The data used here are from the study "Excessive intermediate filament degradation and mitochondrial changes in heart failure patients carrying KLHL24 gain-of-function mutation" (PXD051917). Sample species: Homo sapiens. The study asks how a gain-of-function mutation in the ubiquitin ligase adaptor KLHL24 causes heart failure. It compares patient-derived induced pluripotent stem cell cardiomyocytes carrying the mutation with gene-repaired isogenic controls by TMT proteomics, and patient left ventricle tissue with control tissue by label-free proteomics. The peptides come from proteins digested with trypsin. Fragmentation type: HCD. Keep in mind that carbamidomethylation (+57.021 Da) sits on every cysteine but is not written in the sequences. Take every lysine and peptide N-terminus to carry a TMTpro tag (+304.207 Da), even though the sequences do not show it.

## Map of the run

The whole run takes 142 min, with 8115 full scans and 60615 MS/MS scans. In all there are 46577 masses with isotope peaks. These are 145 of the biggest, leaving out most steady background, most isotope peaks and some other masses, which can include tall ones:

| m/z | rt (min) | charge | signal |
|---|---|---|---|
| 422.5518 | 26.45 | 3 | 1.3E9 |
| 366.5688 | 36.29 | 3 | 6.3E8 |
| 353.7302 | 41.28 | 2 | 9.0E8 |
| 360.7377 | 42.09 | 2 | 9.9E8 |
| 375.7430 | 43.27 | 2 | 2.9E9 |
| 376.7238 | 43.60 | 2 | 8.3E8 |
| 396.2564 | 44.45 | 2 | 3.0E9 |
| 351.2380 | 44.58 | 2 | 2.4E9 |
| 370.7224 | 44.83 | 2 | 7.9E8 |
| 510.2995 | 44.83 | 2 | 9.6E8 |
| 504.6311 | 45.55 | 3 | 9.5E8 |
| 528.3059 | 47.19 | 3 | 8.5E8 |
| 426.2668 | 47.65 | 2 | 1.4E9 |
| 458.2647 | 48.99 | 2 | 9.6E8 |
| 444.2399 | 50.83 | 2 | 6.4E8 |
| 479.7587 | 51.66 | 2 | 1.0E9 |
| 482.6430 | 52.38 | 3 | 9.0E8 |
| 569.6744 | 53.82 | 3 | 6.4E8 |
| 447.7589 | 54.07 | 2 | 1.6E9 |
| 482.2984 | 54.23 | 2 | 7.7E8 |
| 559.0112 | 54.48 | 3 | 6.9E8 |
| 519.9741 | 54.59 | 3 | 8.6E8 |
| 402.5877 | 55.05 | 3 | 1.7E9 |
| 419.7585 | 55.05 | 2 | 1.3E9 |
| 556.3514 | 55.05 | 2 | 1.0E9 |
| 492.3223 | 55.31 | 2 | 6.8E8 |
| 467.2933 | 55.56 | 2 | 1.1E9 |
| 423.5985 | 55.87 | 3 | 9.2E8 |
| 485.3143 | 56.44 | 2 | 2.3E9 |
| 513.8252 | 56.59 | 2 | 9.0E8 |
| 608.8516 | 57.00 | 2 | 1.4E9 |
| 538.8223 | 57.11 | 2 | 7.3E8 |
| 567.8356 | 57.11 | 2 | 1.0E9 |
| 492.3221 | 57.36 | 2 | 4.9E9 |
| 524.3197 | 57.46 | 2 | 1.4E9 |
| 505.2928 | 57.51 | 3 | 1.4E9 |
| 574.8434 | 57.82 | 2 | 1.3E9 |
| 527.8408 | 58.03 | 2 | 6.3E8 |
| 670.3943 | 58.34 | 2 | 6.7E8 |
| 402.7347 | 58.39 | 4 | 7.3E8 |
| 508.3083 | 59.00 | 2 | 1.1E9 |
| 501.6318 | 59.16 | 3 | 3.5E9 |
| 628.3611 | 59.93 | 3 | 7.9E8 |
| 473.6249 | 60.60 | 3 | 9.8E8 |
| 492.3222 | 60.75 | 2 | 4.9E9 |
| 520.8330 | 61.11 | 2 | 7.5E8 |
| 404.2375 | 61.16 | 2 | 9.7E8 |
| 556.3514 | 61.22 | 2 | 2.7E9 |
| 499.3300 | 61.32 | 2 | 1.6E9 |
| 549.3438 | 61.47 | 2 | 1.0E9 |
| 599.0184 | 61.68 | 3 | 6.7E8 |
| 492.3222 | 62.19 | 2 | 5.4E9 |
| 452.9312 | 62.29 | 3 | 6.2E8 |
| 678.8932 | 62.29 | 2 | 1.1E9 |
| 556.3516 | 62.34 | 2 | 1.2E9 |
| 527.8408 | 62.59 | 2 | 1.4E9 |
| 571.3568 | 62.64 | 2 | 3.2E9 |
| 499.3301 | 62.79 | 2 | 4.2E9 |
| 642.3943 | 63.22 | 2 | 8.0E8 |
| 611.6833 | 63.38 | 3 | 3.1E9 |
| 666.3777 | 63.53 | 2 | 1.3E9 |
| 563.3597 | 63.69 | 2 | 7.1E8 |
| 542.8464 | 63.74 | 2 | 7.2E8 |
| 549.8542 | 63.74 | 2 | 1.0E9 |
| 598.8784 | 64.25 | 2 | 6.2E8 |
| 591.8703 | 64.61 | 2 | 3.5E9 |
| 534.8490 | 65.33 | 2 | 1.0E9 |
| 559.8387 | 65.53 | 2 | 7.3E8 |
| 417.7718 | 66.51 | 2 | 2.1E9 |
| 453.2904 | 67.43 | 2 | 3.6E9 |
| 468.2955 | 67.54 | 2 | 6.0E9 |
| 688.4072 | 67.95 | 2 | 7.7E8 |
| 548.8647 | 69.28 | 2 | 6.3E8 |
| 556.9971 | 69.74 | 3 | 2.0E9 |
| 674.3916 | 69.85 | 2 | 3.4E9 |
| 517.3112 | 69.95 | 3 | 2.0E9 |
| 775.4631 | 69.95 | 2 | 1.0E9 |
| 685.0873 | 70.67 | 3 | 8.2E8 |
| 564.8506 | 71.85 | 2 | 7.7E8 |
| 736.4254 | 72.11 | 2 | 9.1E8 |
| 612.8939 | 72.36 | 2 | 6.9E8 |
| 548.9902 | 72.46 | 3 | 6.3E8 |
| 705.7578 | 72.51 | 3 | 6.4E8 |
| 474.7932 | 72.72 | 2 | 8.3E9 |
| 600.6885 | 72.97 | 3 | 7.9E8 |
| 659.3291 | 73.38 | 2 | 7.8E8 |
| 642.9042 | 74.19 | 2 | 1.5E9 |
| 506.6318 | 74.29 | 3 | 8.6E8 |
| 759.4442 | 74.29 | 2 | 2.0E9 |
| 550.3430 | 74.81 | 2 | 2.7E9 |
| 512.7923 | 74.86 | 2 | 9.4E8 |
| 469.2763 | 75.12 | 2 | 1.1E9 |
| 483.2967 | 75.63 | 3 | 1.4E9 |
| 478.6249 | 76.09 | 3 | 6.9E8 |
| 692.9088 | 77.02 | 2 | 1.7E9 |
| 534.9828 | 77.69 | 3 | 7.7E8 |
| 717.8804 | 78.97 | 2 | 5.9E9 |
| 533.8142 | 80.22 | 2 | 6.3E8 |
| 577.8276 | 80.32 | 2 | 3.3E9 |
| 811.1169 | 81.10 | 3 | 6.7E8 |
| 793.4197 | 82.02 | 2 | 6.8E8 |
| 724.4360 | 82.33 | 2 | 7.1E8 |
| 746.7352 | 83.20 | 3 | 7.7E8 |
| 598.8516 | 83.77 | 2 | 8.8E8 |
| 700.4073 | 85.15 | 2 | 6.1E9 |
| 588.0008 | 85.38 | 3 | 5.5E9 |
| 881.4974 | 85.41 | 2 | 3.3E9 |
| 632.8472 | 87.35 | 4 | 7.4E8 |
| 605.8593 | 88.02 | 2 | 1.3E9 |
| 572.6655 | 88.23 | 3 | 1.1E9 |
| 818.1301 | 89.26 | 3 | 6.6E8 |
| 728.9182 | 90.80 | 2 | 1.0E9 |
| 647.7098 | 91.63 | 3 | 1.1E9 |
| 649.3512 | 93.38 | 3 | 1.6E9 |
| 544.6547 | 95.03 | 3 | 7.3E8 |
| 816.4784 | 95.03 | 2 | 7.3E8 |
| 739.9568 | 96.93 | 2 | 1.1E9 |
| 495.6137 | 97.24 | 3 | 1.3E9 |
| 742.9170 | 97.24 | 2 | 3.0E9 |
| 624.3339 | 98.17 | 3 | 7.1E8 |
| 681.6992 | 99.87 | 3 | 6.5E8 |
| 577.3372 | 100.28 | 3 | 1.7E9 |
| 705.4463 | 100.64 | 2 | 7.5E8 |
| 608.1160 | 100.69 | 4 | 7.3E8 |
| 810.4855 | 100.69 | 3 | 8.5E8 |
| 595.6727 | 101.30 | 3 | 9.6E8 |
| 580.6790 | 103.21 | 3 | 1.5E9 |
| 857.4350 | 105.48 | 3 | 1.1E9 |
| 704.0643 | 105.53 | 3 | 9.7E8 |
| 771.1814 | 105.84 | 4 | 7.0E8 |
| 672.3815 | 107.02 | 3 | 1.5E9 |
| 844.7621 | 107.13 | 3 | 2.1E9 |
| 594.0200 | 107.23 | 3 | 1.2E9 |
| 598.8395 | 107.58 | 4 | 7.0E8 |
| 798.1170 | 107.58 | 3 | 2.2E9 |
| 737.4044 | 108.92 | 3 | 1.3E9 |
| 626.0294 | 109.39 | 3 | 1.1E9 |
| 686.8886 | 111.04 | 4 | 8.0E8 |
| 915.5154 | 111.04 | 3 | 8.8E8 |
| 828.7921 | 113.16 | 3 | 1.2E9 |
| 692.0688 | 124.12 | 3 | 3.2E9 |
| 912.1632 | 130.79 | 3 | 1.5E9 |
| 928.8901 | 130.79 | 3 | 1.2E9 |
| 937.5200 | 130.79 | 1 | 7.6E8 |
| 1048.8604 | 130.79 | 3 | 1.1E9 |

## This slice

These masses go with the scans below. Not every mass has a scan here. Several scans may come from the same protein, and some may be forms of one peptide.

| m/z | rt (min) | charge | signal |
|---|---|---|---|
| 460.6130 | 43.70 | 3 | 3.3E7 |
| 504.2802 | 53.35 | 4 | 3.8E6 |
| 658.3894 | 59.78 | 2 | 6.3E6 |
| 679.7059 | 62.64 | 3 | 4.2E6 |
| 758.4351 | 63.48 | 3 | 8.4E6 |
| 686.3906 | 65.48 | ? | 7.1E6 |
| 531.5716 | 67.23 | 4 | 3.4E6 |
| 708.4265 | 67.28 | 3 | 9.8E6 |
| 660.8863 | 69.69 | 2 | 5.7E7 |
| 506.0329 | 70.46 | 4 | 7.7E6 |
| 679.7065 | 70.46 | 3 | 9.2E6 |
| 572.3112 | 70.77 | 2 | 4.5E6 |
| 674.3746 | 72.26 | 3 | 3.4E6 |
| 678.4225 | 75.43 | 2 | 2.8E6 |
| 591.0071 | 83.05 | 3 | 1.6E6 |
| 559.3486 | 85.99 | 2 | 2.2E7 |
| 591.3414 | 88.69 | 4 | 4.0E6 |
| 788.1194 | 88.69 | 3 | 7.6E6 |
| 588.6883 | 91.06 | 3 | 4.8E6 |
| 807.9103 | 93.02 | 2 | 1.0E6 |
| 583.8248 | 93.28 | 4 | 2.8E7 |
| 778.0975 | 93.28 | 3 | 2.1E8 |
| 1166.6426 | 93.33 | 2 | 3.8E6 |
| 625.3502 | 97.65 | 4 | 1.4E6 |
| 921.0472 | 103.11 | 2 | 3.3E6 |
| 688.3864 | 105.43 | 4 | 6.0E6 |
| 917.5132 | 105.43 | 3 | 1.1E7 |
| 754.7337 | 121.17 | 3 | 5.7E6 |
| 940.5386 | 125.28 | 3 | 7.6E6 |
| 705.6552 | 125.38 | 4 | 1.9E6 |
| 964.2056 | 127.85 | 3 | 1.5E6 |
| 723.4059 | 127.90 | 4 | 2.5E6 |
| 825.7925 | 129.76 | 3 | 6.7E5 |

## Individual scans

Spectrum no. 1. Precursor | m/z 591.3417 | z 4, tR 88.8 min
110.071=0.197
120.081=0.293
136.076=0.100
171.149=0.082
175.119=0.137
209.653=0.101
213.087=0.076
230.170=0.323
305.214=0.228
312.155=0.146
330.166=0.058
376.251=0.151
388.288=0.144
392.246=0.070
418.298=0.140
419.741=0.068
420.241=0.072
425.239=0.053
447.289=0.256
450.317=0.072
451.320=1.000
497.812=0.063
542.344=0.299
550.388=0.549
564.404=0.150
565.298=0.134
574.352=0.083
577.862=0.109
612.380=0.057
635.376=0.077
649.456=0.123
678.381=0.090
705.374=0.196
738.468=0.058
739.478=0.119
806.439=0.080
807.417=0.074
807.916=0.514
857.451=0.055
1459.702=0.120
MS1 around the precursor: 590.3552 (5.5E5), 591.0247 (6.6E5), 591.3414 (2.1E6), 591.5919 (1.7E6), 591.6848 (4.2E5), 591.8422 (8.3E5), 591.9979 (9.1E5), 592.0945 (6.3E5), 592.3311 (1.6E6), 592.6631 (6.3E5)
Peaks accounted for: 451.320 [y1+], 550.388 [y2+], 807.916 [b10++], 542.344 [b5++], 120.081 [imm F], 447.289 [b2+], 305.214 [whole tag], 376.251 [b1+], 649.456 [y3+], 577.862 [b6++], 635.376 [b7++], 857.451 [b11++]
Candidates:
1. AAFGKADDDDVVVK, probability 0.99
Protein: Talin-2 (TLN2, Q9Y4G6)

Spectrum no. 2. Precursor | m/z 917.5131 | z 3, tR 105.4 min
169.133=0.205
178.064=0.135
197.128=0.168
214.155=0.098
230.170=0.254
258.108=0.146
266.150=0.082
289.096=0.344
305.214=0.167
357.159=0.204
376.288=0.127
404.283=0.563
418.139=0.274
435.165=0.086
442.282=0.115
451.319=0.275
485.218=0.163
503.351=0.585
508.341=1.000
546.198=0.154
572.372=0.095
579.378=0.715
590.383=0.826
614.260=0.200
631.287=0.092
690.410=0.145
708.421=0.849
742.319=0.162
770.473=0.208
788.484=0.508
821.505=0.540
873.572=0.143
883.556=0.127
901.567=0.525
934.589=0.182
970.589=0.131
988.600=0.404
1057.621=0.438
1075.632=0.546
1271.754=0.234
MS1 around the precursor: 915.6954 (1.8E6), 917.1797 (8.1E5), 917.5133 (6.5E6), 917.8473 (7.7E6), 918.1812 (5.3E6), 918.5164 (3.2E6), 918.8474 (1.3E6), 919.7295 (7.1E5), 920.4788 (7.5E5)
Peaks accounted for: 508.341 [y2+], 708.421 [y4+], 590.383 [b3+], 579.378 [y3+], 503.351 [b2+], 404.283 [b1+], 1075.632 [b8+], 821.505 [y5+], 901.567 [b6+], 788.484 [b5+], 1057.621 [b8-H2O+], 988.600 [b7+], 289.096 [internal-CQ], 451.319 [y1+], 418.139 [internal-CQE], 1271.754 [b10+], 770.473 [b5-H2O+], 169.133 [internal-PV-CO], 357.159 [internal-PVC], 614.260 [internal-PVCQE], 934.589 [y6+], 197.128 [internal-PV], 305.214 [whole tag], 485.218 [internal-PVCQ], 742.319 [internal-PVCQEQ], 546.198 [internal-CQEQ], 258.108 [internal-QE], 690.410 [y4-H2O+], 873.572 [a6+], 970.589 [b7-H2O+], 883.556 [b6-H2O+], 376.288 [a1+], 572.372 [b3-H2O+]
Candidates:
1. VVSPTISSPVCQEQLIEAGK, probability 0.99
Protein: Talin-2 (TLN2, Q9Y4G6)

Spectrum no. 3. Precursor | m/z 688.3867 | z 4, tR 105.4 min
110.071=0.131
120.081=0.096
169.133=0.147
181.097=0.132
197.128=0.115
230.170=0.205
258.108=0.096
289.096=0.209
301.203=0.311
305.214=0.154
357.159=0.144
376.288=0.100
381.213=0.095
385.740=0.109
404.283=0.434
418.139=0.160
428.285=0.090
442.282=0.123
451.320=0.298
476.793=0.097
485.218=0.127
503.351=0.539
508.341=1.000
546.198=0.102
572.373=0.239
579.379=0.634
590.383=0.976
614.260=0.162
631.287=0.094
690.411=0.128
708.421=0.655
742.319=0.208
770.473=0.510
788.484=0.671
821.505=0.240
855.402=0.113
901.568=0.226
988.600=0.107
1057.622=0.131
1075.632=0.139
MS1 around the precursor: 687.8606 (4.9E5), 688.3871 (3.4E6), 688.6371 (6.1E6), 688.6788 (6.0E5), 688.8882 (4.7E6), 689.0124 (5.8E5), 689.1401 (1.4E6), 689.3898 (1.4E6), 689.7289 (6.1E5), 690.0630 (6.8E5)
Same neutral mass as scan 2, at another charge and at about the same time. Shared peaks include scan 2's b6+, b7+, b8+, y1+, y2+, y3+, y4+ and y5+.
Peaks accounted for: 508.341 [y2+], 590.383 [b3+], 788.484 [b5+], 708.421 [y4+], 579.379 [y3+], 503.351 [b2+], 770.473 [b5-H2O+], 404.283 [b1+], 451.320 [y1+], 821.505 [y5+], 572.373 [b3-H2O+], 901.568 [b6+], 289.096 [internal-CQ], 742.319 [internal-PVCQEQ], 614.260 [internal-PVCQE], 418.139 [internal-CQE], 305.214 [whole tag], 169.133 [internal-PV-CO], 357.159 [internal-PVC], 1075.632 [b8+], 1057.622 [b8-H2O+], 690.411 [y4-H2O+], 485.218 [internal-PVCQ], 197.128 [internal-PV], 988.600 [b7+], 546.198 [internal-CQEQ], 376.288 [a1+], 258.108 [internal-QE]
Candidates:
1. VVSPTISSPVCQEQLIEAGK, probability 0.99
Protein: Talin-2 (TLN2, Q9Y4G6)

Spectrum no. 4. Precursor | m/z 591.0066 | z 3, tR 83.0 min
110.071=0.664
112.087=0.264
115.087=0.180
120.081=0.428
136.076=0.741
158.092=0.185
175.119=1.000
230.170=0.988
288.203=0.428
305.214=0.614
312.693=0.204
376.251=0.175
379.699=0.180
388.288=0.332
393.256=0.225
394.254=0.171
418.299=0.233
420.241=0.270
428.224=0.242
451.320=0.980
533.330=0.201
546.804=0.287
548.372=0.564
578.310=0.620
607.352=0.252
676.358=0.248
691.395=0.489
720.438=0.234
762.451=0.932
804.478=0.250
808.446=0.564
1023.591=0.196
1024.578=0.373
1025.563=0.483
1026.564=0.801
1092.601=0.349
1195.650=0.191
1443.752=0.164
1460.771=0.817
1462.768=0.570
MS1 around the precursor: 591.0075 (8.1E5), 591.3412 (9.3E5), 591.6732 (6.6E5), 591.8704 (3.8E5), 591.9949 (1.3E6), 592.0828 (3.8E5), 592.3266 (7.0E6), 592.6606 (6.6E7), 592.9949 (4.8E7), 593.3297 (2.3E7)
Peaks accounted for: 451.320 [y1+], 136.076 [imm Y], 305.214 [whole tag], 548.372 [y2+], 1092.601 [b6+], 546.804 [b6++], 112.087 [imm R-NH3], 607.352 [b2-NH3+], 720.438 [b3-NH3+], 312.693 [b2++]
Candidates:
1. YRIPEEMPK, probability 0.99
Protein: Protocadherin gamma-B4 (PCDHGB4, Q9UN71) (or a close relative)

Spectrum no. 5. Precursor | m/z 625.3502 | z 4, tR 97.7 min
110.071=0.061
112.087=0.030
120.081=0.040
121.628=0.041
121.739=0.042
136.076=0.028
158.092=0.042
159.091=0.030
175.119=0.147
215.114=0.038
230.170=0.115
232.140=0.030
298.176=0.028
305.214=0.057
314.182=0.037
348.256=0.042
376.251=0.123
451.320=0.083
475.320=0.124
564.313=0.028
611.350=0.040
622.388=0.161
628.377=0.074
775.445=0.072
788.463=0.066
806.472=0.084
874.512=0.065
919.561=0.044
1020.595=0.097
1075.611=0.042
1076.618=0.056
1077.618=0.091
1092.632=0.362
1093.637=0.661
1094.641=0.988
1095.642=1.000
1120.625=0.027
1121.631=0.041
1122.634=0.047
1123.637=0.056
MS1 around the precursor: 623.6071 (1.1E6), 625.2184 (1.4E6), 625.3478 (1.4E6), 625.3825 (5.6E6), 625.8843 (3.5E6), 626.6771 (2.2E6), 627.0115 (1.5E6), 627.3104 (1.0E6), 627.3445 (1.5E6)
Peaks accounted for: 1095.642 [y7+], 451.320 [y1+], 305.214 [whole tag], 564.313 [b2+]
Candidates:
1. QMASQAPAVNTLTESTLK, probability 0.45
2. SGLVELGIYFEGRANRISGR, probability 0.10
Different peptides fit this precursor.
Protein: Nuclear pore complex protein Nup214 (NUP214, P35658), if the peptide is right

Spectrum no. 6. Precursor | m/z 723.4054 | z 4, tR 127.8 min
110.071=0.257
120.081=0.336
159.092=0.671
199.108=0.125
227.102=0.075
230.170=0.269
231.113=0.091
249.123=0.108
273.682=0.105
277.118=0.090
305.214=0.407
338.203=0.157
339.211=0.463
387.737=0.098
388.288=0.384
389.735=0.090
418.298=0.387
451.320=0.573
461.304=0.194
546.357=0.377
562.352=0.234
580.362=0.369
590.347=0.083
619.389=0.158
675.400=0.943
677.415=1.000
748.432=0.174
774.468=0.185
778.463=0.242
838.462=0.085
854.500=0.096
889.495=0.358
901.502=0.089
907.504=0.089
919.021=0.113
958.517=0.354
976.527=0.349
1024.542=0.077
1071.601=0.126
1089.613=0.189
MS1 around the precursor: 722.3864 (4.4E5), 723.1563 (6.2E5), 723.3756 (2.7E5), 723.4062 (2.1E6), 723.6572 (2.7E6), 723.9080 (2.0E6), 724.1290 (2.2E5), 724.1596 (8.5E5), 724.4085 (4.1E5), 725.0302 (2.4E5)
Peaks accounted for: 677.415 [y3+], 675.400 [b3+], 159.092 [imm W], 451.320 [y1+], 339.211 [y3++], 305.214 [whole tag], 418.298 [b1+], 546.357 [b2+], 580.362 [y2+], 889.495 [b5+], 958.517 [b6-H2O+], 976.527 [b6+], 120.081 [imm F], 778.463 [y4+], 562.352 [y2-H2O+], 1089.613 [b7+], 774.468 [b4+], 748.432 [internal-WKE], 619.389 [internal-WK], 1071.601 [b7-H2O+], 199.108 [internal-TP], 919.021 [b10++], 249.123 [internal-EF-CO], 854.500 [b9++], 277.118 [internal-EF], 389.735 [y4++], 907.504 [y5+], 901.502 [y9++], 838.462 [internal-KEFE], 227.102 [internal-PE]
Candidates:
1. LQEVDSLWKEFETPEK, probability 0.99
Protein: Nucleolar protein 58 (NOP58, Q9Y2X3)

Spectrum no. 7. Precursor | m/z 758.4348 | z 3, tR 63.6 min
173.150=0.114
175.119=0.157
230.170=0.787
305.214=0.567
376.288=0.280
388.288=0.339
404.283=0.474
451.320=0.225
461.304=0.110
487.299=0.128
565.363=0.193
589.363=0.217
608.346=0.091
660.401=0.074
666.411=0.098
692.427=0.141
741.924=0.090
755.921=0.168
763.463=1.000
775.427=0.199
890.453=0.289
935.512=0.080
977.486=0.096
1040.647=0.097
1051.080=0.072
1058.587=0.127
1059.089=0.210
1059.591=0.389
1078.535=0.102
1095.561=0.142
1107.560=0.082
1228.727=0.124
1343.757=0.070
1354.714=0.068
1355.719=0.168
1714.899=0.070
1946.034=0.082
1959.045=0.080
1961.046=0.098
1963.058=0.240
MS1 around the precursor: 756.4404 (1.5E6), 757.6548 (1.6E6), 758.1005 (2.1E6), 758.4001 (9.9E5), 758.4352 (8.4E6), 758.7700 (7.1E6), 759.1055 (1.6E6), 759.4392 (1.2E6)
Peaks accounted for: 763.463 [y4+], 305.214 [whole tag], 404.283 [b1+], 890.453 [b6+], 376.288 [a1+], 451.320 [y1+], 589.363 [b3+], 775.427 [b5+], 565.363 [y2+], 755.921 [b9++], 692.427 [y7++], 461.304 [b2+], 1078.535 [b8+], 666.411 [y3+], 977.486 [b7+], 935.512 [y12++], 660.401 [b4+]
Candidates:
1. VGQADDSTKPTNK, probability 0.99
Protein: Nuclear pore complex protein Nup214 (NUP214, P35658)

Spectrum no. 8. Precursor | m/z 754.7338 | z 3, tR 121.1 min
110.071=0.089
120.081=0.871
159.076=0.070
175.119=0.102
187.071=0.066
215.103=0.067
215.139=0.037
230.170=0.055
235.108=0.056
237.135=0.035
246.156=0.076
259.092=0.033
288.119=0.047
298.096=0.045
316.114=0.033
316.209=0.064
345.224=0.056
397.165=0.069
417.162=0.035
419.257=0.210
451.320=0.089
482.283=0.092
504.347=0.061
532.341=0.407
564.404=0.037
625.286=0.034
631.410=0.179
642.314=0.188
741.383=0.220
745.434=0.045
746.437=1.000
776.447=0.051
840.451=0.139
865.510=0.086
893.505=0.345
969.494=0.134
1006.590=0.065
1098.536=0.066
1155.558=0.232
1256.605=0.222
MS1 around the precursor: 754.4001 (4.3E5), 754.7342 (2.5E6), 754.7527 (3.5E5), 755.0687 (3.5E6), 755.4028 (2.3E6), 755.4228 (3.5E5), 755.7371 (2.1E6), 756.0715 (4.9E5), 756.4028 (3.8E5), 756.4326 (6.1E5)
Peaks accounted for: 746.437 [b4+], 120.081 [imm F], 532.341 [b2+], 893.505 [b5+], 1155.558 [y10+], 1256.605 [y11+], 741.383 [y6+], 419.257 [b1+], 642.314 [y5+], 631.410 [b3+], 840.451 [y7+], 969.494 [y8+], 175.119 [y1+], 482.283 [y4+], 110.071 [imm H], 865.510 [a5+], 246.156 [y2+], 159.076 [internal-TG], 397.165 [internal-VCH], 215.103 [internal-VD], 1098.536 [y9+], 187.071 [internal-GE], 1006.590 [b6+], 504.347 [a2+], 345.224 [y3+], 288.119 [internal-TGE], 298.096 [internal-CH], 215.139 [internal-LT], 237.135 [internal-HV], 417.162 [internal-TGEE], 625.286 [y5-NH3+], 316.114 [internal-GEE], 259.092 [internal-EE]
Candidates:
1. NLVDFLTGEEVVCHVAR, probability 0.99
Protein: Large ribosomal subunit protein mL44 (MRPL44, Q9H9J2)

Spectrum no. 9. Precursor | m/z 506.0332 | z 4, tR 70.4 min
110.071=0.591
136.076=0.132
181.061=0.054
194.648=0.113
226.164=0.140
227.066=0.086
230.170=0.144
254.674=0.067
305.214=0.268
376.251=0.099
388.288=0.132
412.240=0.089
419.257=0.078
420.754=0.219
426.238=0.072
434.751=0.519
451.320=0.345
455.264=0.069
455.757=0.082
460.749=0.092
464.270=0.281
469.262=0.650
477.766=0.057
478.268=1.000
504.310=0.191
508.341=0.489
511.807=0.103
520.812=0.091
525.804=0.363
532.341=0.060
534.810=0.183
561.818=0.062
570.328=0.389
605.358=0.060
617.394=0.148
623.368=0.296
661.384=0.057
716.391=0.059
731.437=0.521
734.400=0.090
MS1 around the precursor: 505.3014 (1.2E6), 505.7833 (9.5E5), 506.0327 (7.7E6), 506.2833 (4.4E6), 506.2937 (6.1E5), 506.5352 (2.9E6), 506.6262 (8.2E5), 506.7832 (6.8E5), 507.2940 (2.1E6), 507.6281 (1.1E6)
Peaks accounted for: 478.268 [b6++], 469.262 [b6-H2O++], 110.071 [imm H], 731.437 [b4+], 434.751 [b5++], 508.341 [y2+], 570.328 [b8++], 525.804 [b7-H2O++], 451.320 [y1+], 623.368 [y3+], 305.214 [whole tag], 504.310 [b2+], 534.810 [b7++], 617.394 [b3+], 226.164 [y1++], 376.251 [b1+], 734.400 [y4-NH3+], 426.238 [b5-NH3++], 254.674 [y2++], 561.818 [b8-NH3++], 605.358 [y3-H2O+]
Candidates:
1. AQINHSIAMQN[+0.9840]GK, probability 0.90
Protein: Myozenin-2 (MYOZ2, Q9NPC6)

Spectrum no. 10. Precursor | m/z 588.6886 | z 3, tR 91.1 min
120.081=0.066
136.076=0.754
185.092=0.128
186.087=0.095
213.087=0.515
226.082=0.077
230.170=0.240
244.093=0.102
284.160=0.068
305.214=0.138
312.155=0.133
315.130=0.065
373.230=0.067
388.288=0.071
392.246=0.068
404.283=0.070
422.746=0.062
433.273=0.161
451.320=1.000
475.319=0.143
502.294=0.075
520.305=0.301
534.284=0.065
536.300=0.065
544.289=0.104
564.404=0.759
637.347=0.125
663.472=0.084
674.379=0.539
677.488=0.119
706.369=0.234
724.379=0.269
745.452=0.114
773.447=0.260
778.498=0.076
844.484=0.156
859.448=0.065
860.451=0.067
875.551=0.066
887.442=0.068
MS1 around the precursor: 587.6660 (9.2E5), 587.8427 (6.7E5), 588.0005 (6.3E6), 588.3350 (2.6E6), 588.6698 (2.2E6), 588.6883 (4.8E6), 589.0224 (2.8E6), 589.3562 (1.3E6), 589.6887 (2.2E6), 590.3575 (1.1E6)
Peaks accounted for: 451.320 [y1+], 564.404 [y2+], 674.379 [b4+], 520.305 [b2+], 773.447 [b5+], 433.273 [b1+], 844.484 [b6+], 305.214 [whole tag], 185.092 [internal-SP], 677.488 [y3+], 745.452 [a5+], 244.093 [internal-NE], 186.087 [internal-AN], 226.082 [internal-NE-H2O], 502.294 [b2-H2O+], 315.130 [internal-ANE]
Candidates:
1. QSPGVANELLK, probability 0.99
Protein: NBAS subunit of NRZ tethering complex (NBAS, A2RRP1)
Likely co-fragmented peptide: SSGTSYPDVLK/3 at m/z 588.00, with 536.300 [b3+], 637.347 [b4+], 663.472 [y3+], 724.379 [b5+], 778.498 [y4+], 875.551 [y5+], 887.442 [b6+]

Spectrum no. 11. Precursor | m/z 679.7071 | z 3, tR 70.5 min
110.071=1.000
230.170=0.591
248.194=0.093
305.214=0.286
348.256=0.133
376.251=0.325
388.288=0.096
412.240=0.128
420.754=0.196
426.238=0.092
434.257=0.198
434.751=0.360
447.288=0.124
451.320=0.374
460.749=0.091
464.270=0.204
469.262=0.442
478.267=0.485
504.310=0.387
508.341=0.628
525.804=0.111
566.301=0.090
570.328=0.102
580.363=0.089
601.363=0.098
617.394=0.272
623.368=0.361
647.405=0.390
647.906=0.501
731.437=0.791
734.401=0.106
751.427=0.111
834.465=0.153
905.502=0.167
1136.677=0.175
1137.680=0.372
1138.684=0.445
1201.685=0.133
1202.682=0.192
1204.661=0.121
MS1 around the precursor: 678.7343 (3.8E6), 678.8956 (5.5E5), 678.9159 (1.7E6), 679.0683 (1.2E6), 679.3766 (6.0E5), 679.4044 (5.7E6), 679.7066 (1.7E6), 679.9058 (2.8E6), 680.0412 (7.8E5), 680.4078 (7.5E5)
Compared with scan 9, the neutral mass is about 16.00 Da heavier. The peaks in common include scan 9's b3+, b4+, b5++, b6++, b8++, y1+, y2+ and y3+.
Peaks accounted for: 110.071 [imm H], 731.437 [b4+], 508.341 [y2+], 478.267 [b6++], 469.262 [b6-H2O++], 504.310 [b2+], 451.320 [y1+], 623.368 [y3+], 434.751 [b5++], 376.251 [b1+], 305.214 [whole tag], 617.394 [b3+], 905.502 [y6-CH4SO+], 834.465 [y5-CH4SO+], 348.256 [a1+], 525.804 [b7-H2O++], 751.427 [y4+], 734.401 [y4-NH3+], 570.328 [b8++], 426.238 [b5-NH3++]
Candidates:
1. AQINHSIAM[+15.9949]QN[+0.9840]GK, probability 0.99
Protein: Myozenin-2 (MYOZ2, Q9NPC6)

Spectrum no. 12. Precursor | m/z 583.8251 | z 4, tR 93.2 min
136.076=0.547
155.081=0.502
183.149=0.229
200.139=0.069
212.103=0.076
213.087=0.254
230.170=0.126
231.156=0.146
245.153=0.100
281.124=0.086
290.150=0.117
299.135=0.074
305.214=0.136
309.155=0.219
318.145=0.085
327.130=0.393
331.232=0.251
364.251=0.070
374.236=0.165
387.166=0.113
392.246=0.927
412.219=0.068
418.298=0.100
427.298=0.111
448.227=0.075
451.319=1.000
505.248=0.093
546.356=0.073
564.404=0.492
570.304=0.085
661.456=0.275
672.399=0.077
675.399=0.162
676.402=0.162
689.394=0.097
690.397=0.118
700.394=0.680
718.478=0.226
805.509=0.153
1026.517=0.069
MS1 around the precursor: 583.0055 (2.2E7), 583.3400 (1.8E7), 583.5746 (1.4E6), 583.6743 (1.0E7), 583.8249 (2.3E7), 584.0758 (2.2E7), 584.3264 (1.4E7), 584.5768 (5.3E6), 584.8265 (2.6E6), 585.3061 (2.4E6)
Peaks accounted for: 451.319 [y1+], 392.246 [b1+], 700.394 [b4+], 136.076 [imm Y], 155.081 [internal-PG], 564.404 [y2+], 327.130 [internal-NPD], 661.456 [y3+], 213.087 [internal-PD], 331.232 [y3++], 718.478 [y4+], 309.155 [internal-PPN], 805.509 [y5+], 305.214 [whole tag], 318.145 [internal-PGY], 672.399 [a4+], 212.103 [internal-PN], 364.251 [a1+], 1026.517 [b7+]
Candidates:
1. SPPNPDNIAPGYSGPLK, probability 0.99
Protein: Myozenin-2 (MYOZ2, Q9NPC6)

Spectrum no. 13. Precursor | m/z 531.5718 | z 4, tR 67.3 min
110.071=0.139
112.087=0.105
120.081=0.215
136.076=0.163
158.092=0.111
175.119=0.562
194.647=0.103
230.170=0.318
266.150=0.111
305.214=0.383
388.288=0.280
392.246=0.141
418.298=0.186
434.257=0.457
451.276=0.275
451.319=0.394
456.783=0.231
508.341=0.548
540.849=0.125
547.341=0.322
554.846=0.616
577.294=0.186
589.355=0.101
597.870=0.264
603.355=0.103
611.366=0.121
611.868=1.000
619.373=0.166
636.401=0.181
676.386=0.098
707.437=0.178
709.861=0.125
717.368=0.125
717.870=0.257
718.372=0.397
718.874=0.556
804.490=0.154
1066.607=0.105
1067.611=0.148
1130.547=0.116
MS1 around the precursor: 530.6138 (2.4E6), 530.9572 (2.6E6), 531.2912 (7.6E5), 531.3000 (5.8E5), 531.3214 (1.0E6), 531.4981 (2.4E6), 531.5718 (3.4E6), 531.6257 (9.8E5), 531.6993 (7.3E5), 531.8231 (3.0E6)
Peaks accounted for: 611.868 [b5++], 554.846 [b4++], 508.341 [y2+], 434.257 [b1+], 451.319 [y1+], 305.214 [whole tag], 547.341 [b2+], 451.276 [y6++], 636.401 [y3+], 707.437 [y4+], 619.373 [y3-NH3+], 804.490 [y5+], 266.150 [internal-PPA], 603.355 [b5-NH3++], 676.386 [b3+]
Candidates:
1. EIEKNPPAQGK, probability 0.99
Protein: RNA-binding protein 12 (RBM12, Q9NTZ6)

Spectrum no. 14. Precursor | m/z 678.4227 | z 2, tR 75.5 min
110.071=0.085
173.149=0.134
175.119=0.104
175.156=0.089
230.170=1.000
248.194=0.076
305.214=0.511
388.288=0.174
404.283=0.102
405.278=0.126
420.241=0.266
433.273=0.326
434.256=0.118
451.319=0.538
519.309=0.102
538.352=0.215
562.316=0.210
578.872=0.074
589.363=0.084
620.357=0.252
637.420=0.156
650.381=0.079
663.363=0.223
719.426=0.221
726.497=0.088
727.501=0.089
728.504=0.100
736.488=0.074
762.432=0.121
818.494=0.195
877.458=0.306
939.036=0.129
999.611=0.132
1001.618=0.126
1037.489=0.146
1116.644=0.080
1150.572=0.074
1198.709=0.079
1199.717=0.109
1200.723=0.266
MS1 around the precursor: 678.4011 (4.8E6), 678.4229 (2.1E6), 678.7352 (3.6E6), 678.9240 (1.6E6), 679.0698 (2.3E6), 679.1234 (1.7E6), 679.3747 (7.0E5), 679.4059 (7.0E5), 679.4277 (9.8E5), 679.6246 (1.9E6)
Peaks accounted for: 451.319 [y1+], 305.214 [whole tag], 420.241 [b1+], 620.357 [b3+], 719.426 [b4+], 538.352 [y2+], 818.494 [b5+], 637.420 [y3+], 519.309 [b2+], 736.488 [y4+]
Candidates:
1. DVTVVSK, probability 0.99
Protein: Neogenin (NEO1, Q92859)

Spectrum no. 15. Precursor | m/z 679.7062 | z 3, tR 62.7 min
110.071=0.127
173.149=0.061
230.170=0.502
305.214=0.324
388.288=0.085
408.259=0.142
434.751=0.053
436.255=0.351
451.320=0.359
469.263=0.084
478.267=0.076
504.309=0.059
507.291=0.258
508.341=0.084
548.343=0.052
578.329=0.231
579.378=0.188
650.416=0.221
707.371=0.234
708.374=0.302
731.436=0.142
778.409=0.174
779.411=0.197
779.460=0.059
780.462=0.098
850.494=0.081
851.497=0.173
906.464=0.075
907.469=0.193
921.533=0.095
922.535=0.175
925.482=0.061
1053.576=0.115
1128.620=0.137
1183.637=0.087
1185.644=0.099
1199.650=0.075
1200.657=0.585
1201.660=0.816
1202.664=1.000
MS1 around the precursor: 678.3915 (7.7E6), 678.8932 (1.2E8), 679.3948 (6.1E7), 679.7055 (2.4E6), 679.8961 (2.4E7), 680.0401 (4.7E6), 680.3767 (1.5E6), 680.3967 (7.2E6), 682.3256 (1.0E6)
Same precursor as scan 11, but 8 min earlier. Recurring here: that scan's b2+, b4+, b5++, b6++, y1+ and y2+.
Peaks accounted for: 451.320 [y1+], 305.214 [whole tag], 731.436 [b4+], 110.071 [imm H], 469.263 [b6-H2O++], 508.341 [y2+], 478.267 [b6++], 504.309 [b2+], 434.751 [b5++]
Candidates:
1. AQINHSIAM[+15.9949]QN[+0.9840]GK, probability 0.80
Protein: Myozenin-2 (MYOZ2, Q9NPC6), if the peptide is right

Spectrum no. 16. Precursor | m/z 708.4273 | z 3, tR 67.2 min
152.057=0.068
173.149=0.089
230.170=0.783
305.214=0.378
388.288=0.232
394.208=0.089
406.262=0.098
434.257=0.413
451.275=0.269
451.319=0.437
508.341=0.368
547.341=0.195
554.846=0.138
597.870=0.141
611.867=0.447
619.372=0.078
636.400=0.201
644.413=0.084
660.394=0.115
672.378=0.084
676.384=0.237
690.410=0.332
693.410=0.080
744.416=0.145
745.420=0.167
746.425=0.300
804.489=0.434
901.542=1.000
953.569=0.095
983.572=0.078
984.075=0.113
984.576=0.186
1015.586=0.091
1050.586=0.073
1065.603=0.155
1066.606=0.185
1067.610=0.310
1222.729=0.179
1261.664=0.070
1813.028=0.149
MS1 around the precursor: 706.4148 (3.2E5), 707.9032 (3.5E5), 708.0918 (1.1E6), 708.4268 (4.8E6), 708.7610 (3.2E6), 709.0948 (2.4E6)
The same neutral mass as scan 13, in a different charge state and at about the same time. Recurring here: that scan's b3+, b4++, b5++, y1+, y2+, y3+, y5+ and y6++.
Peaks accounted for: 901.542 [y6+], 611.867 [b5++], 451.319 [y1+], 804.489 [y5+], 434.257 [b1+], 305.214 [whole tag], 508.341 [y2+], 690.410 [y4-NH3+], 451.275 [y6++], 676.384 [b3+], 636.400 [y3+], 547.341 [b2+], 1222.729 [b5+], 554.846 [b4++], 660.394 [b6++], 406.262 [a1+], 1015.586 [y7+], 394.208 [internal-PPAQ], 619.372 [y3-NH3+]
Candidates:
1. EIEKNPPAQGK, probability 0.99
Protein: RNA-binding protein 12 (RBM12, Q9NTZ6)

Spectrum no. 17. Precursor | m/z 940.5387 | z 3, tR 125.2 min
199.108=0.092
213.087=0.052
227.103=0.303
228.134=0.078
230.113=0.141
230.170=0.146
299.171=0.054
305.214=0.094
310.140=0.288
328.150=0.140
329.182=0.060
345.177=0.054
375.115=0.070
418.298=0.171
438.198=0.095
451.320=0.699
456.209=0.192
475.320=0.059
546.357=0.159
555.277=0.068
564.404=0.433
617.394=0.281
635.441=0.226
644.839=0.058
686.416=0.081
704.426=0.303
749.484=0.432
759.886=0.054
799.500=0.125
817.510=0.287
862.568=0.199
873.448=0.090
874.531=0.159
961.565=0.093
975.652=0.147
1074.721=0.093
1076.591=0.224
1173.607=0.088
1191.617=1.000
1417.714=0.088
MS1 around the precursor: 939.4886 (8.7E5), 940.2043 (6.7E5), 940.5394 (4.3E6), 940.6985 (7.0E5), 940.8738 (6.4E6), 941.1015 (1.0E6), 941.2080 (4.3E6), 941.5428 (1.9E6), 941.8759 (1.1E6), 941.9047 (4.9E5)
Peaks accounted for: 1191.617 [b10+], 451.320 [y1+], 564.404 [y2+], 749.484 [y4+], 704.426 [b5+], 227.103 [internal-PE], 310.140 [internal-PET-H2O], 817.510 [b6+], 617.394 [b4+], 635.441 [y3+], 1076.591 [b9+], 862.568 [y5+], 456.209 [internal-PETQ], 418.298 [b1+], 546.357 [b3+], 874.531 [b7+], 975.652 [y6+], 230.113 [internal-TQ], 328.150 [internal-PET], 799.500 [b6-H2O+], 305.214 [whole tag], 961.565 [b8+], 1074.721 [y7+], 199.108 [internal-PE-CO], 1173.607 [b10-H2O+], 1417.714 [b12+], 686.416 [b5-H2O+], 228.134 [internal-QV], 375.115 [internal-GSDD], 555.277 [internal-PETQV], 329.182 [internal-TQV], 475.320 [b2+], 345.177 [internal-SLGS], 299.171 [internal-INA], 213.087 [internal-DP]
Candidates:
1. LGAASLGSDDPETQVVLINAIK, probability 0.99
Protein: Talin-2 (TLN2, Q9Y4G6)

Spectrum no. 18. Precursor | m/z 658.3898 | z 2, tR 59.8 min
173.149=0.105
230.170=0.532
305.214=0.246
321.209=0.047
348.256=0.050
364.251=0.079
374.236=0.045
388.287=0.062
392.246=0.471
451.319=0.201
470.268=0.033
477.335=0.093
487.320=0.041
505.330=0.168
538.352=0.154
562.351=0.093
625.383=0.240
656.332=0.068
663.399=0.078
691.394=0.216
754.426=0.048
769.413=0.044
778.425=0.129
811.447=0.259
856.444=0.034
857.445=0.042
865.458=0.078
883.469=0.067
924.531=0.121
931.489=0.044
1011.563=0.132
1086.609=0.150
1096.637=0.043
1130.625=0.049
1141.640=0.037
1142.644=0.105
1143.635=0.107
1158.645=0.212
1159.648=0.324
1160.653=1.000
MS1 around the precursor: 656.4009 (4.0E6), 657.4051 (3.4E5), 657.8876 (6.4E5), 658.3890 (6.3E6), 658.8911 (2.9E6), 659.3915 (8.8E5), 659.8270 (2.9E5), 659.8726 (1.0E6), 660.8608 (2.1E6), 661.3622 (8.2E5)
Peaks accounted for: 392.246 [b1+], 811.447 [y5+], 305.214 [whole tag], 625.383 [y3+], 691.394 [b4+], 451.319 [y1+], 505.330 [b2+], 538.352 [y2+], 778.425 [b5+], 924.531 [y6+], 562.351 [b3+], 477.335 [a2+], 364.251 [a1+], 865.458 [b6+], 663.399 [a4+], 754.426 [y4+], 487.320 [b2-H2O+]
Candidates:
1. SIGESSK, probability 0.70
2. SLGESSK, probability 0.25
Mass alone cannot separate the I and L versions.
Protein: Talin-2 (TLN2, Q9Y4G6) (or a close relative)

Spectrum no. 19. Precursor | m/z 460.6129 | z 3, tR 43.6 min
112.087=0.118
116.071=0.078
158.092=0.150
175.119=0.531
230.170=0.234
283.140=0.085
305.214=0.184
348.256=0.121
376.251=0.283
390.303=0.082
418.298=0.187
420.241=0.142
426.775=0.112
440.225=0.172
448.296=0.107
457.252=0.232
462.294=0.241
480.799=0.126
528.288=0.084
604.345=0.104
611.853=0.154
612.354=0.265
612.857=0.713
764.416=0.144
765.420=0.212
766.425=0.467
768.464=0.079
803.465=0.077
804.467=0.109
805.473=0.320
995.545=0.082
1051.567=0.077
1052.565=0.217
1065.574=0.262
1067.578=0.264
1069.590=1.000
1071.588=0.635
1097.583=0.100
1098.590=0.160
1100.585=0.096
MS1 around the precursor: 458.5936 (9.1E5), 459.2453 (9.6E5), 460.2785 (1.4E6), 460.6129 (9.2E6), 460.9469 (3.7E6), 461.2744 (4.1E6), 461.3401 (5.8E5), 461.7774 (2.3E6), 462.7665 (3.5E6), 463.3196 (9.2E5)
Peaks accounted for: 175.119 [y1+], 462.294 [b3++], 457.252 [y4+], 305.214 [whole tag], 440.225 [y4-NH3+], 158.092 [y1-NH3+], 420.241 [b1+], 480.799 [y6++], 112.087 [imm R-NH3], 426.775 [b2++], 283.140 [internal-PGQ], 528.288 [y5+]
Candidates:
1. DKAPGQR, probability 0.99
Protein: Talin-2 (TLN2, Q9Y4G6)

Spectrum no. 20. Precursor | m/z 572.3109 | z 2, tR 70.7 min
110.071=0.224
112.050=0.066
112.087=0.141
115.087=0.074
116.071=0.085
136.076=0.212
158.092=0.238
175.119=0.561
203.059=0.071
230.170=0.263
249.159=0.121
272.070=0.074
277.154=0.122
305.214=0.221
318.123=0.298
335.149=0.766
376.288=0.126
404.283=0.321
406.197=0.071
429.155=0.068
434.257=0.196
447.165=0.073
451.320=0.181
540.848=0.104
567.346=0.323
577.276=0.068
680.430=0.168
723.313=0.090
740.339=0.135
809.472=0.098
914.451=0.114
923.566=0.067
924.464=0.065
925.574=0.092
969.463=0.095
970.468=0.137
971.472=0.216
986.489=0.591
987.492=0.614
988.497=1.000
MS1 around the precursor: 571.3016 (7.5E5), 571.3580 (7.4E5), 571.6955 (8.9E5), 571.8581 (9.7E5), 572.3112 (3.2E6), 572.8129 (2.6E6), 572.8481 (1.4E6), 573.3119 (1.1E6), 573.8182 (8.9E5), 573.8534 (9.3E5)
Peaks accounted for: none
Candidates: no peptide assigned

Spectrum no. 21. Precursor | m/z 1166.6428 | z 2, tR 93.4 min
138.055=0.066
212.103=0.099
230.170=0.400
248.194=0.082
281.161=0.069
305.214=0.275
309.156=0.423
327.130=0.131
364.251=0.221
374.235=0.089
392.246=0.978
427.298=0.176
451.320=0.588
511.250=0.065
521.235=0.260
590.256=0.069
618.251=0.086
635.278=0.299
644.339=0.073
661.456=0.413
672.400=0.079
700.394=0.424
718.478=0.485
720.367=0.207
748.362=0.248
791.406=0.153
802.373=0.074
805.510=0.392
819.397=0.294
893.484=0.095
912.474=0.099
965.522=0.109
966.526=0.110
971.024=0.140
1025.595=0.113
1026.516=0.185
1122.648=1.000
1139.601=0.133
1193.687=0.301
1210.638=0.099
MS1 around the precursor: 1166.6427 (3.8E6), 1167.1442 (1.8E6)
The same neutral mass as scan 12, in a different charge state and at about the same time. Shared peaks include that scan's b1+, b4+, b7+, y1+, y3+, y4+ and y5+.
Peaks accounted for: 1122.648 [y8+], 392.246 [b1+], 451.320 [y1+], 718.478 [y4+], 700.394 [b4+], 309.156 [internal-PPN], 661.456 [y3+], 805.510 [y5+], 1193.687 [y9+], 635.278 [internal-PPNPDN], 305.214 [whole tag], 521.235 [internal-PPNPD], 364.251 [a1+], 1026.516 [b7+], 971.024 [y16++], 1139.601 [b8+], 327.130 [internal-NPD], 1025.595 [y7+], 212.103 [internal-PN], 912.474 [b6+], 1210.638 [b9+], 672.400 [a4+], 511.250 [internal-PDNIA]
Candidates:
1. SPPNPDNIAPGYSGPLK, probability 0.99
Protein: Myozenin-2 (MYOZ2, Q9NPC6)

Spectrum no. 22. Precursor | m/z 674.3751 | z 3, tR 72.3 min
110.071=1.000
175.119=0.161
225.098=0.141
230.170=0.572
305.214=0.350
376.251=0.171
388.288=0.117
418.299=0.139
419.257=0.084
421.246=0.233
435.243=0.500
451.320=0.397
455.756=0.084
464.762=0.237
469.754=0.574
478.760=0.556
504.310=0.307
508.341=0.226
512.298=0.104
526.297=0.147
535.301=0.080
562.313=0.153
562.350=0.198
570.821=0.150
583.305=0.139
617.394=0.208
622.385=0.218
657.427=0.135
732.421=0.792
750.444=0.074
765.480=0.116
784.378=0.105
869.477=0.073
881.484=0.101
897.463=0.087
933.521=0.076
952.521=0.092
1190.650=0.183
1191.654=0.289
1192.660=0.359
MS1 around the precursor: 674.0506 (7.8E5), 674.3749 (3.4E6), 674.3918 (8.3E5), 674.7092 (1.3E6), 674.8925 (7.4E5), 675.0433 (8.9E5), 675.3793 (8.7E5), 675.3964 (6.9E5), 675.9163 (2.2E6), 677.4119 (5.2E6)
The same neutral mass as scan 9, in a different charge state, but 2 min later. A modification may sit on another residue here, which would move the fragments between the two sites. Recurring here: that scan's b1+, b2+, b3+, y1+ and y2+.
Peaks accounted for: 110.071 [imm H], 732.421 [b4+], 469.754 [b6-H2O++], 478.760 [b6++], 435.243 [b5++], 451.320 [y1+], 305.214 [whole tag], 504.310 [b2+], 508.341 [y2+], 622.385 [y3+], 617.394 [b3+], 376.251 [b1+], 570.821 [b8++], 526.297 [b7-H2O++], 225.098 [internal-HS], 881.484 [y5+], 952.521 [y6+], 535.301 [b7++], 750.444 [y4+], 869.477 [b5+]
Candidates:
1. AQIN[+0.9840]HSIAMQNGK, probability 0.99
Protein: Myozenin-2 (MYOZ2, Q9NPC6)

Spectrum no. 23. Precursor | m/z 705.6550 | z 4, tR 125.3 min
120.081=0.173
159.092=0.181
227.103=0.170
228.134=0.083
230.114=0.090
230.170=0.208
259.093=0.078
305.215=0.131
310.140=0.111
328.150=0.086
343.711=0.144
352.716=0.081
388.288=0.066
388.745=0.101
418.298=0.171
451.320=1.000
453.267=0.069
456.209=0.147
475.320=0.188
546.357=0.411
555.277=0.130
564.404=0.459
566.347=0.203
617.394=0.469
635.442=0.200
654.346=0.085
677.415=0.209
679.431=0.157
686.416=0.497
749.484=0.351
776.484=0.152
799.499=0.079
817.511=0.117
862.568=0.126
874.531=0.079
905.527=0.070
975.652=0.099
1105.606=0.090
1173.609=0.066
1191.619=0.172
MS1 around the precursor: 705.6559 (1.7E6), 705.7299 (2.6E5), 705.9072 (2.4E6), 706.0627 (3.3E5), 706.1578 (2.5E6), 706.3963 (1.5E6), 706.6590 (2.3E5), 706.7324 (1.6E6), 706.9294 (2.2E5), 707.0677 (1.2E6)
Same neutral mass as scan 17, at another charge and at about the same time. Recurring here: scan 17's b7+, b10+, y1+, y2+, y3+, y4+, y5+ and y6+.
Peaks accounted for: 451.320 [y1+], 686.416 [b5-H2O+], 617.394 [b4+], 564.404 [y2+], 546.357 [b3+], 749.484 [y4+], 635.442 [y3+], 475.320 [b2+], 1191.619 [b10+], 418.298 [b1+], 227.103 [internal-PE], 456.209 [internal-PETQ], 305.215 [whole tag], 555.277 [internal-PETQV], 862.568 [y5+], 817.511 [b6+], 310.140 [internal-PET-H2O], 975.652 [y6+], 230.114 [internal-TQ], 328.150 [internal-PET], 654.346 [internal-PETQVV], 228.134 [internal-QV], 874.531 [b7+], 799.499 [b6-H2O+], 1173.609 [b10-H2O+]
Candidates:
1. LGAASLGSDDPETQVVLINAIK, probability 0.99
Protein: Talin-2 (TLN2, Q9Y4G6)

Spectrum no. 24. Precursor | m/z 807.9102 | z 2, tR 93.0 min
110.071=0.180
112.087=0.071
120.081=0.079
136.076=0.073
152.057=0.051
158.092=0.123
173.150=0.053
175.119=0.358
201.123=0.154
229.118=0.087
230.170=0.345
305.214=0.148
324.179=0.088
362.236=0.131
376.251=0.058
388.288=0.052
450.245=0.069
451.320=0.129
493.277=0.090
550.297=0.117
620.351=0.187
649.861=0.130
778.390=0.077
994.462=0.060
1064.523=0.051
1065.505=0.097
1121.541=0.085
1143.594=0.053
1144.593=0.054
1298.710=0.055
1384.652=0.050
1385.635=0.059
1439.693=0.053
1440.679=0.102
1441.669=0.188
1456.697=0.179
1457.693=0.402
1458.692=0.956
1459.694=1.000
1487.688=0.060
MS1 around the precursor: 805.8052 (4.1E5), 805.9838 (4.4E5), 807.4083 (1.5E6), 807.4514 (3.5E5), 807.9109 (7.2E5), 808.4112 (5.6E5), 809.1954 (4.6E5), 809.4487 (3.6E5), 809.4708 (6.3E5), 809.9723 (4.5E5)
Peaks accounted for: 175.119 [y1+], 620.351 [y5+], 305.214 [whole tag], 362.236 [b1+], 158.092 [y1-NH3+], 550.297 [b3+], 1065.505 [b8+], 493.277 [b2+], 1121.541 [y10+], 120.081 [imm F], 778.390 [b5+], 112.087 [imm R-NH3], 450.245 [y3+], 994.462 [b7+], 1439.693 [b11+], 1064.523 [y9+]
Candidates:
1. GMGPMSEAVQFR selected as M+1, probability 0.99
Protein: Neogenin (NEO1, Q92859)

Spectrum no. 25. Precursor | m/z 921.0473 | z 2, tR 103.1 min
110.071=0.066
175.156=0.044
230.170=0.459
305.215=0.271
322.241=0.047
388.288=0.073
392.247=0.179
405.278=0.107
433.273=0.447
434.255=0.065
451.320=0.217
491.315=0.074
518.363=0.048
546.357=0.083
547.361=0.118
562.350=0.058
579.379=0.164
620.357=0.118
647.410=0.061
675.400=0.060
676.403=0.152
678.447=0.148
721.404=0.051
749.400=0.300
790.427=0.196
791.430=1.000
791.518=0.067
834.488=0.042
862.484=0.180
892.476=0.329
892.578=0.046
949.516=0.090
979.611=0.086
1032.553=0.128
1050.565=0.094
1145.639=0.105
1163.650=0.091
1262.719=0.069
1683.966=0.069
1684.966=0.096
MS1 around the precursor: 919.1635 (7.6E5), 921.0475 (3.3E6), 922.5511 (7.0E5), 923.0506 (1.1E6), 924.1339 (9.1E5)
Peaks accounted for: 749.400 [b4+], 305.215 [whole tag], 451.320 [y1+], 862.484 [b5+], 392.247 [b1+], 579.379 [y2+], 678.447 [y3+], 1032.553 [b7-H2O+], 620.357 [b3+], 1145.639 [b8-H2O+], 1050.565 [b7+], 1163.650 [b8+], 949.516 [b6+], 979.611 [y6+], 491.315 [b2+], 1262.719 [b9+], 562.350 [y2-NH3+], 721.404 [a4+], 892.578 [y5+], 834.488 [a5+]
Candidates:
1. SVEEISTLVQK, probability 0.99
Protein: Large ribosomal subunit protein mL43 (MRPL43, Q8N983)

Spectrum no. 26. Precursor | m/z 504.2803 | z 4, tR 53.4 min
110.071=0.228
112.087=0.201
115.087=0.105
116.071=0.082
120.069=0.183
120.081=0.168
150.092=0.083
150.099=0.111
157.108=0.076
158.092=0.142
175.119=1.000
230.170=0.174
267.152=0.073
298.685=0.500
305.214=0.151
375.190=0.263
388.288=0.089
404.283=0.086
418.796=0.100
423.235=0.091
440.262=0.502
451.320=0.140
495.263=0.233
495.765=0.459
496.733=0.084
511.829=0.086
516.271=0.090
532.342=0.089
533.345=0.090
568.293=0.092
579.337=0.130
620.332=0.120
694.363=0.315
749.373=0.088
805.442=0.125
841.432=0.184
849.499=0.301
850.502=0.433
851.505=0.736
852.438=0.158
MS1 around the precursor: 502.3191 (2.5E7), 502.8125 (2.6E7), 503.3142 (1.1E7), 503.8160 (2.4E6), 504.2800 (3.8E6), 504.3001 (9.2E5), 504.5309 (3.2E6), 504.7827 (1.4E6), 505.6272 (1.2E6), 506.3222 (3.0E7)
Peaks accounted for: 175.119 [y1+], 375.190 [y6++], 112.087 [imm R-NH3], 305.214 [whole tag], 158.092 [y1-NH3+], 418.796 [b2++], 516.271 [y4-NH3+], 749.373 [y6+], 404.283 [b1+], 511.829 [b4++], 496.733 [y8++], 157.108 [y1-H2O+], 267.152 [y4++]
Candidates:
1. VKADQDSEAMRR, probability 0.99
Protein: Talin-2 (TLN2, Q9Y4G6)

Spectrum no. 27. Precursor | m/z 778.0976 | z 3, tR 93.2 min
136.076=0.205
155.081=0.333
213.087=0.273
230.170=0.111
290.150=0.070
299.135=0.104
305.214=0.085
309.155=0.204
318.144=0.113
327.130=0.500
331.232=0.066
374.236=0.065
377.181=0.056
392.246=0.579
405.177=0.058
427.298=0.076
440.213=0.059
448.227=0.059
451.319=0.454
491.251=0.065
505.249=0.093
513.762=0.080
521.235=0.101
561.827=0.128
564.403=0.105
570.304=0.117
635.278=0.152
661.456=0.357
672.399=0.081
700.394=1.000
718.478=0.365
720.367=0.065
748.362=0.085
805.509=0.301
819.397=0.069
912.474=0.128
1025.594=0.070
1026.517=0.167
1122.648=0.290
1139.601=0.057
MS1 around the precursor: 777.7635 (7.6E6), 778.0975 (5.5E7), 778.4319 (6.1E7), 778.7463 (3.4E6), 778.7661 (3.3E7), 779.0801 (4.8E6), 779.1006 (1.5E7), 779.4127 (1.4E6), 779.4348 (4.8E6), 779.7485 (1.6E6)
The same neutral mass as scan 21, in a different charge state and at about the same time. Recurring here: scan 21's b7+, b8+, y1+, y3+, y4+, y5+, y7+ and y8+.
Peaks accounted for: 700.394 [b4+], 392.246 [b1+], 327.130 [internal-NPD], 451.319 [y1+], 718.478 [y4+], 661.456 [y3+], 155.081 [internal-PG], 805.509 [y5+], 1122.648 [y8+], 213.087 [internal-PD], 136.076 [imm Y], 309.155 [internal-PPN], 1026.517 [b7+], 635.278 [internal-PPNPDN], 912.474 [b6+], 561.827 [y8++], 318.144 [internal-PGY], 564.403 [y2+], 521.235 [internal-PPNPD], 305.214 [whole tag], 672.399 [a4+], 1025.594 [y7+], 331.232 [y3++], 440.213 [internal-PDNI], 405.177 [internal-PGYS], 1139.601 [b8+]
Candidates:
1. SPPNPDNIAPGYSGPLK, probability 0.99
Protein: Myozenin-2 (MYOZ2, Q9NPC6)

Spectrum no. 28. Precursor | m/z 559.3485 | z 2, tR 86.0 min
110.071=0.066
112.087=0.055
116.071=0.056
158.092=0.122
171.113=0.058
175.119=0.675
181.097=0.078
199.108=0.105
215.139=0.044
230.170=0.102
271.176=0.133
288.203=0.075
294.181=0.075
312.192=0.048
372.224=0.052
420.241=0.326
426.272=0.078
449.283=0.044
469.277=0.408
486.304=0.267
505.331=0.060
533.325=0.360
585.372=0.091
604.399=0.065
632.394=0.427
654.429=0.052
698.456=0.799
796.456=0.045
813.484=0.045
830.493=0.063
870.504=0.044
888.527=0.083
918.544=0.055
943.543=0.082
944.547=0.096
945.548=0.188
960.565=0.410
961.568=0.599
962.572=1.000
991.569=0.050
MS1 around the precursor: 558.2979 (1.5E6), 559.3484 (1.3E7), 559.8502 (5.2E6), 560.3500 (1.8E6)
Peaks accounted for: 698.456 [y6+], 175.119 [y1+], 632.394 [b3+], 469.277 [y4-NH3+], 533.325 [b2+], 420.241 [b1+], 486.304 [y4+], 271.176 [y2-NH3+], 158.092 [y1-NH3+], 199.108 [internal-PT], 585.372 [y5+], 181.097 [internal-PT-H2O], 288.203 [y2+], 294.181 [internal-PTL-H2O], 604.399 [a3+], 830.493 [b5+], 505.331 [a2+], 171.113 [internal-PT-CO], 112.087 [imm R-NH3], 372.224 [y3-NH3+], 312.192 [internal-PTL], 215.139 [internal-TL]
Candidates:
1. DIVPTLR, probability 0.98
Protein: 2-hydroxyacyl-CoA lyase 2 (ILVBL, A1L0T0)

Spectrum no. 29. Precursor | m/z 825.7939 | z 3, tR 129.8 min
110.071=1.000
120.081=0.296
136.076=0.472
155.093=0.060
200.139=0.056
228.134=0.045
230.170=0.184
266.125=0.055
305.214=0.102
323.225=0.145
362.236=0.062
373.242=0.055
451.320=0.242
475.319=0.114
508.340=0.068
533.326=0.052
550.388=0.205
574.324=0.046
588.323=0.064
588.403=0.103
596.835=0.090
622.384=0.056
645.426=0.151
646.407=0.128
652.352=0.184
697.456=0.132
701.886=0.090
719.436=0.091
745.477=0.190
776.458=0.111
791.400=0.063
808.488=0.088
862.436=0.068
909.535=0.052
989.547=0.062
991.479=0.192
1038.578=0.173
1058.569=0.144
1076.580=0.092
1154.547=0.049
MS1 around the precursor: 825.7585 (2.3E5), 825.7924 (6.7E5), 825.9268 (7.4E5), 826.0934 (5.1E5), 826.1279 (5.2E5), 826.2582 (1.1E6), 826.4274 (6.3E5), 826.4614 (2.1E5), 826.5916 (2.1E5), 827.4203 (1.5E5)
Peaks accounted for: 136.076 [imm Y], 451.320 [y1+], 745.477 [b4+], 1058.569 [b7-H2O+], 646.407 [b3+], 776.458 [y5+], 305.214 [whole tag], 1076.580 [b7+], 719.436 [y4+], 508.340 [y2+], 989.547 [b6+], 622.384 [y3+], 533.326 [b2+]
Candidates:
1. LDIVEDSIYIAYGPNGK, probability 0.99
Protein: RNA-binding protein 12 (RBM12, Q9NTZ6)

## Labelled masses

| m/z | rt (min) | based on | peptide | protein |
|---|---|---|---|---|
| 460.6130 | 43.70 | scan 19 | DKAPGQR | TLN2 |
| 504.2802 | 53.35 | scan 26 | VKADQDSEAMRR | TLN2 |
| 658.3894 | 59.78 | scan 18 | SIGESSK (I or L uncertain) | TLN2 (or a close relative) |
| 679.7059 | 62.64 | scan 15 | AQINHSIAM[+15.9949]QN[+0.9840]GK (uncertain) | MYOZ2, if the peptide is right |
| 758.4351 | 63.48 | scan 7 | VGQADDSTKPTNK | NUP214 |
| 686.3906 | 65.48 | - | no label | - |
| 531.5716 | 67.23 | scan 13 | EIEKNPPAQGK | RBM12 |
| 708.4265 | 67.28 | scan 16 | EIEKNPPAQGK | RBM12 |
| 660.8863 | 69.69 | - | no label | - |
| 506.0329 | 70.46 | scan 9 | AQINHSIAMQN[+0.9840]GK | MYOZ2 |
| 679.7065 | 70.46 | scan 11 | AQINHSIAM[+15.9949]QN[+0.9840]GK | MYOZ2 |
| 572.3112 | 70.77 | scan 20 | no label | - |
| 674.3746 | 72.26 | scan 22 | AQIN[+0.9840]HSIAMQNGK | MYOZ2 |
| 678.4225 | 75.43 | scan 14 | DVTVVSK | NEO1 |
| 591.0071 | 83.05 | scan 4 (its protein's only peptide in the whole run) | YRIPEEMPK | PCDHGB4 (or a close relative) (rests on one peptide) |
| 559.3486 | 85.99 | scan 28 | DIVPTLR | ILVBL |
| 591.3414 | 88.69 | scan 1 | AAFGKADDDDVVVK | TLN2 |
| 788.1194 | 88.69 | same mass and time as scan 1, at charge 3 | AAFGKADDDDVVVK | TLN2 |
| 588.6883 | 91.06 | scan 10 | QSPGVANELLK | NBAS |
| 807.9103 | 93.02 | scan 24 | GMGPMSEAVQFR selected as M+1 | NEO1 |
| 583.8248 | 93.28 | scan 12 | SPPNPDNIAPGYSGPLK | MYOZ2 |
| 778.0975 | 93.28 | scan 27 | SPPNPDNIAPGYSGPLK | MYOZ2 |
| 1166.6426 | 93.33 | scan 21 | SPPNPDNIAPGYSGPLK | MYOZ2 |
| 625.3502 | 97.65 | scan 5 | QMASQAPAVNTLTESTLK (only a guess) | NUP214, if the peptide is right |
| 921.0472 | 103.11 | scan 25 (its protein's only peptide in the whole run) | SVEEISTLVQK | MRPL43 (rests on one peptide) |
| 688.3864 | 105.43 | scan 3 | VVSPTISSPVCQEQLIEAGK | TLN2 |
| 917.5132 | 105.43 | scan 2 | VVSPTISSPVCQEQLIEAGK | TLN2 |
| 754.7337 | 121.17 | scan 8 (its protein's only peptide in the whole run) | NLVDFLTGEEVVCHVAR | MRPL44 (rests on one peptide) |
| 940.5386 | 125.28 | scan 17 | LGAASLGSDDPETQVVLINAIK | TLN2 |
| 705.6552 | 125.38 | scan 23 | LGAASLGSDDPETQVVLINAIK | TLN2 |
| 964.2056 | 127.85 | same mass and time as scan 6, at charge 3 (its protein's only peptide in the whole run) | LQEVDSLWKEFETPEK | NOP58 (rests on one peptide) |
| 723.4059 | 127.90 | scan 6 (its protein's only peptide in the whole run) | LQEVDSLWKEFETPEK | NOP58 (rests on one peptide) |
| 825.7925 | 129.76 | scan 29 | LDIVEDSIYIAYGPNGK | RBM12 |

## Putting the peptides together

- Scans 1, 2, 3, 17, 18, 19, 23 and 26: 6 peptides of Talin-2 (TLN2, Q9Y4G6). These scans cover residues 725-744, 1217-1223, 1655-1661, 2065-2086, 2445-2456 and 2478-2491 of its 2542 residues. 1 of the peptides could also come from a close relative.
- Scans 9, 11, 12, 21, 22 and 27: 2 peptides of Myozenin-2 (MYOZ2, Q9NPC6). These scans cover residues 79-91 and 116-132 of its 264 residues. Scan 15 may belong here too.
- Scans 13, 16 and 29: 2 peptides of RNA-binding protein 12 (RBM12, Q9NTZ6). These scans cover residues 453-469 and 626-636 of its 932 residues.
- Scans 14 and 24: 2 peptides of Neogenin (NEO1, Q92859). These scans cover residues 960-966 and 1039-1050 of its 1461 residues.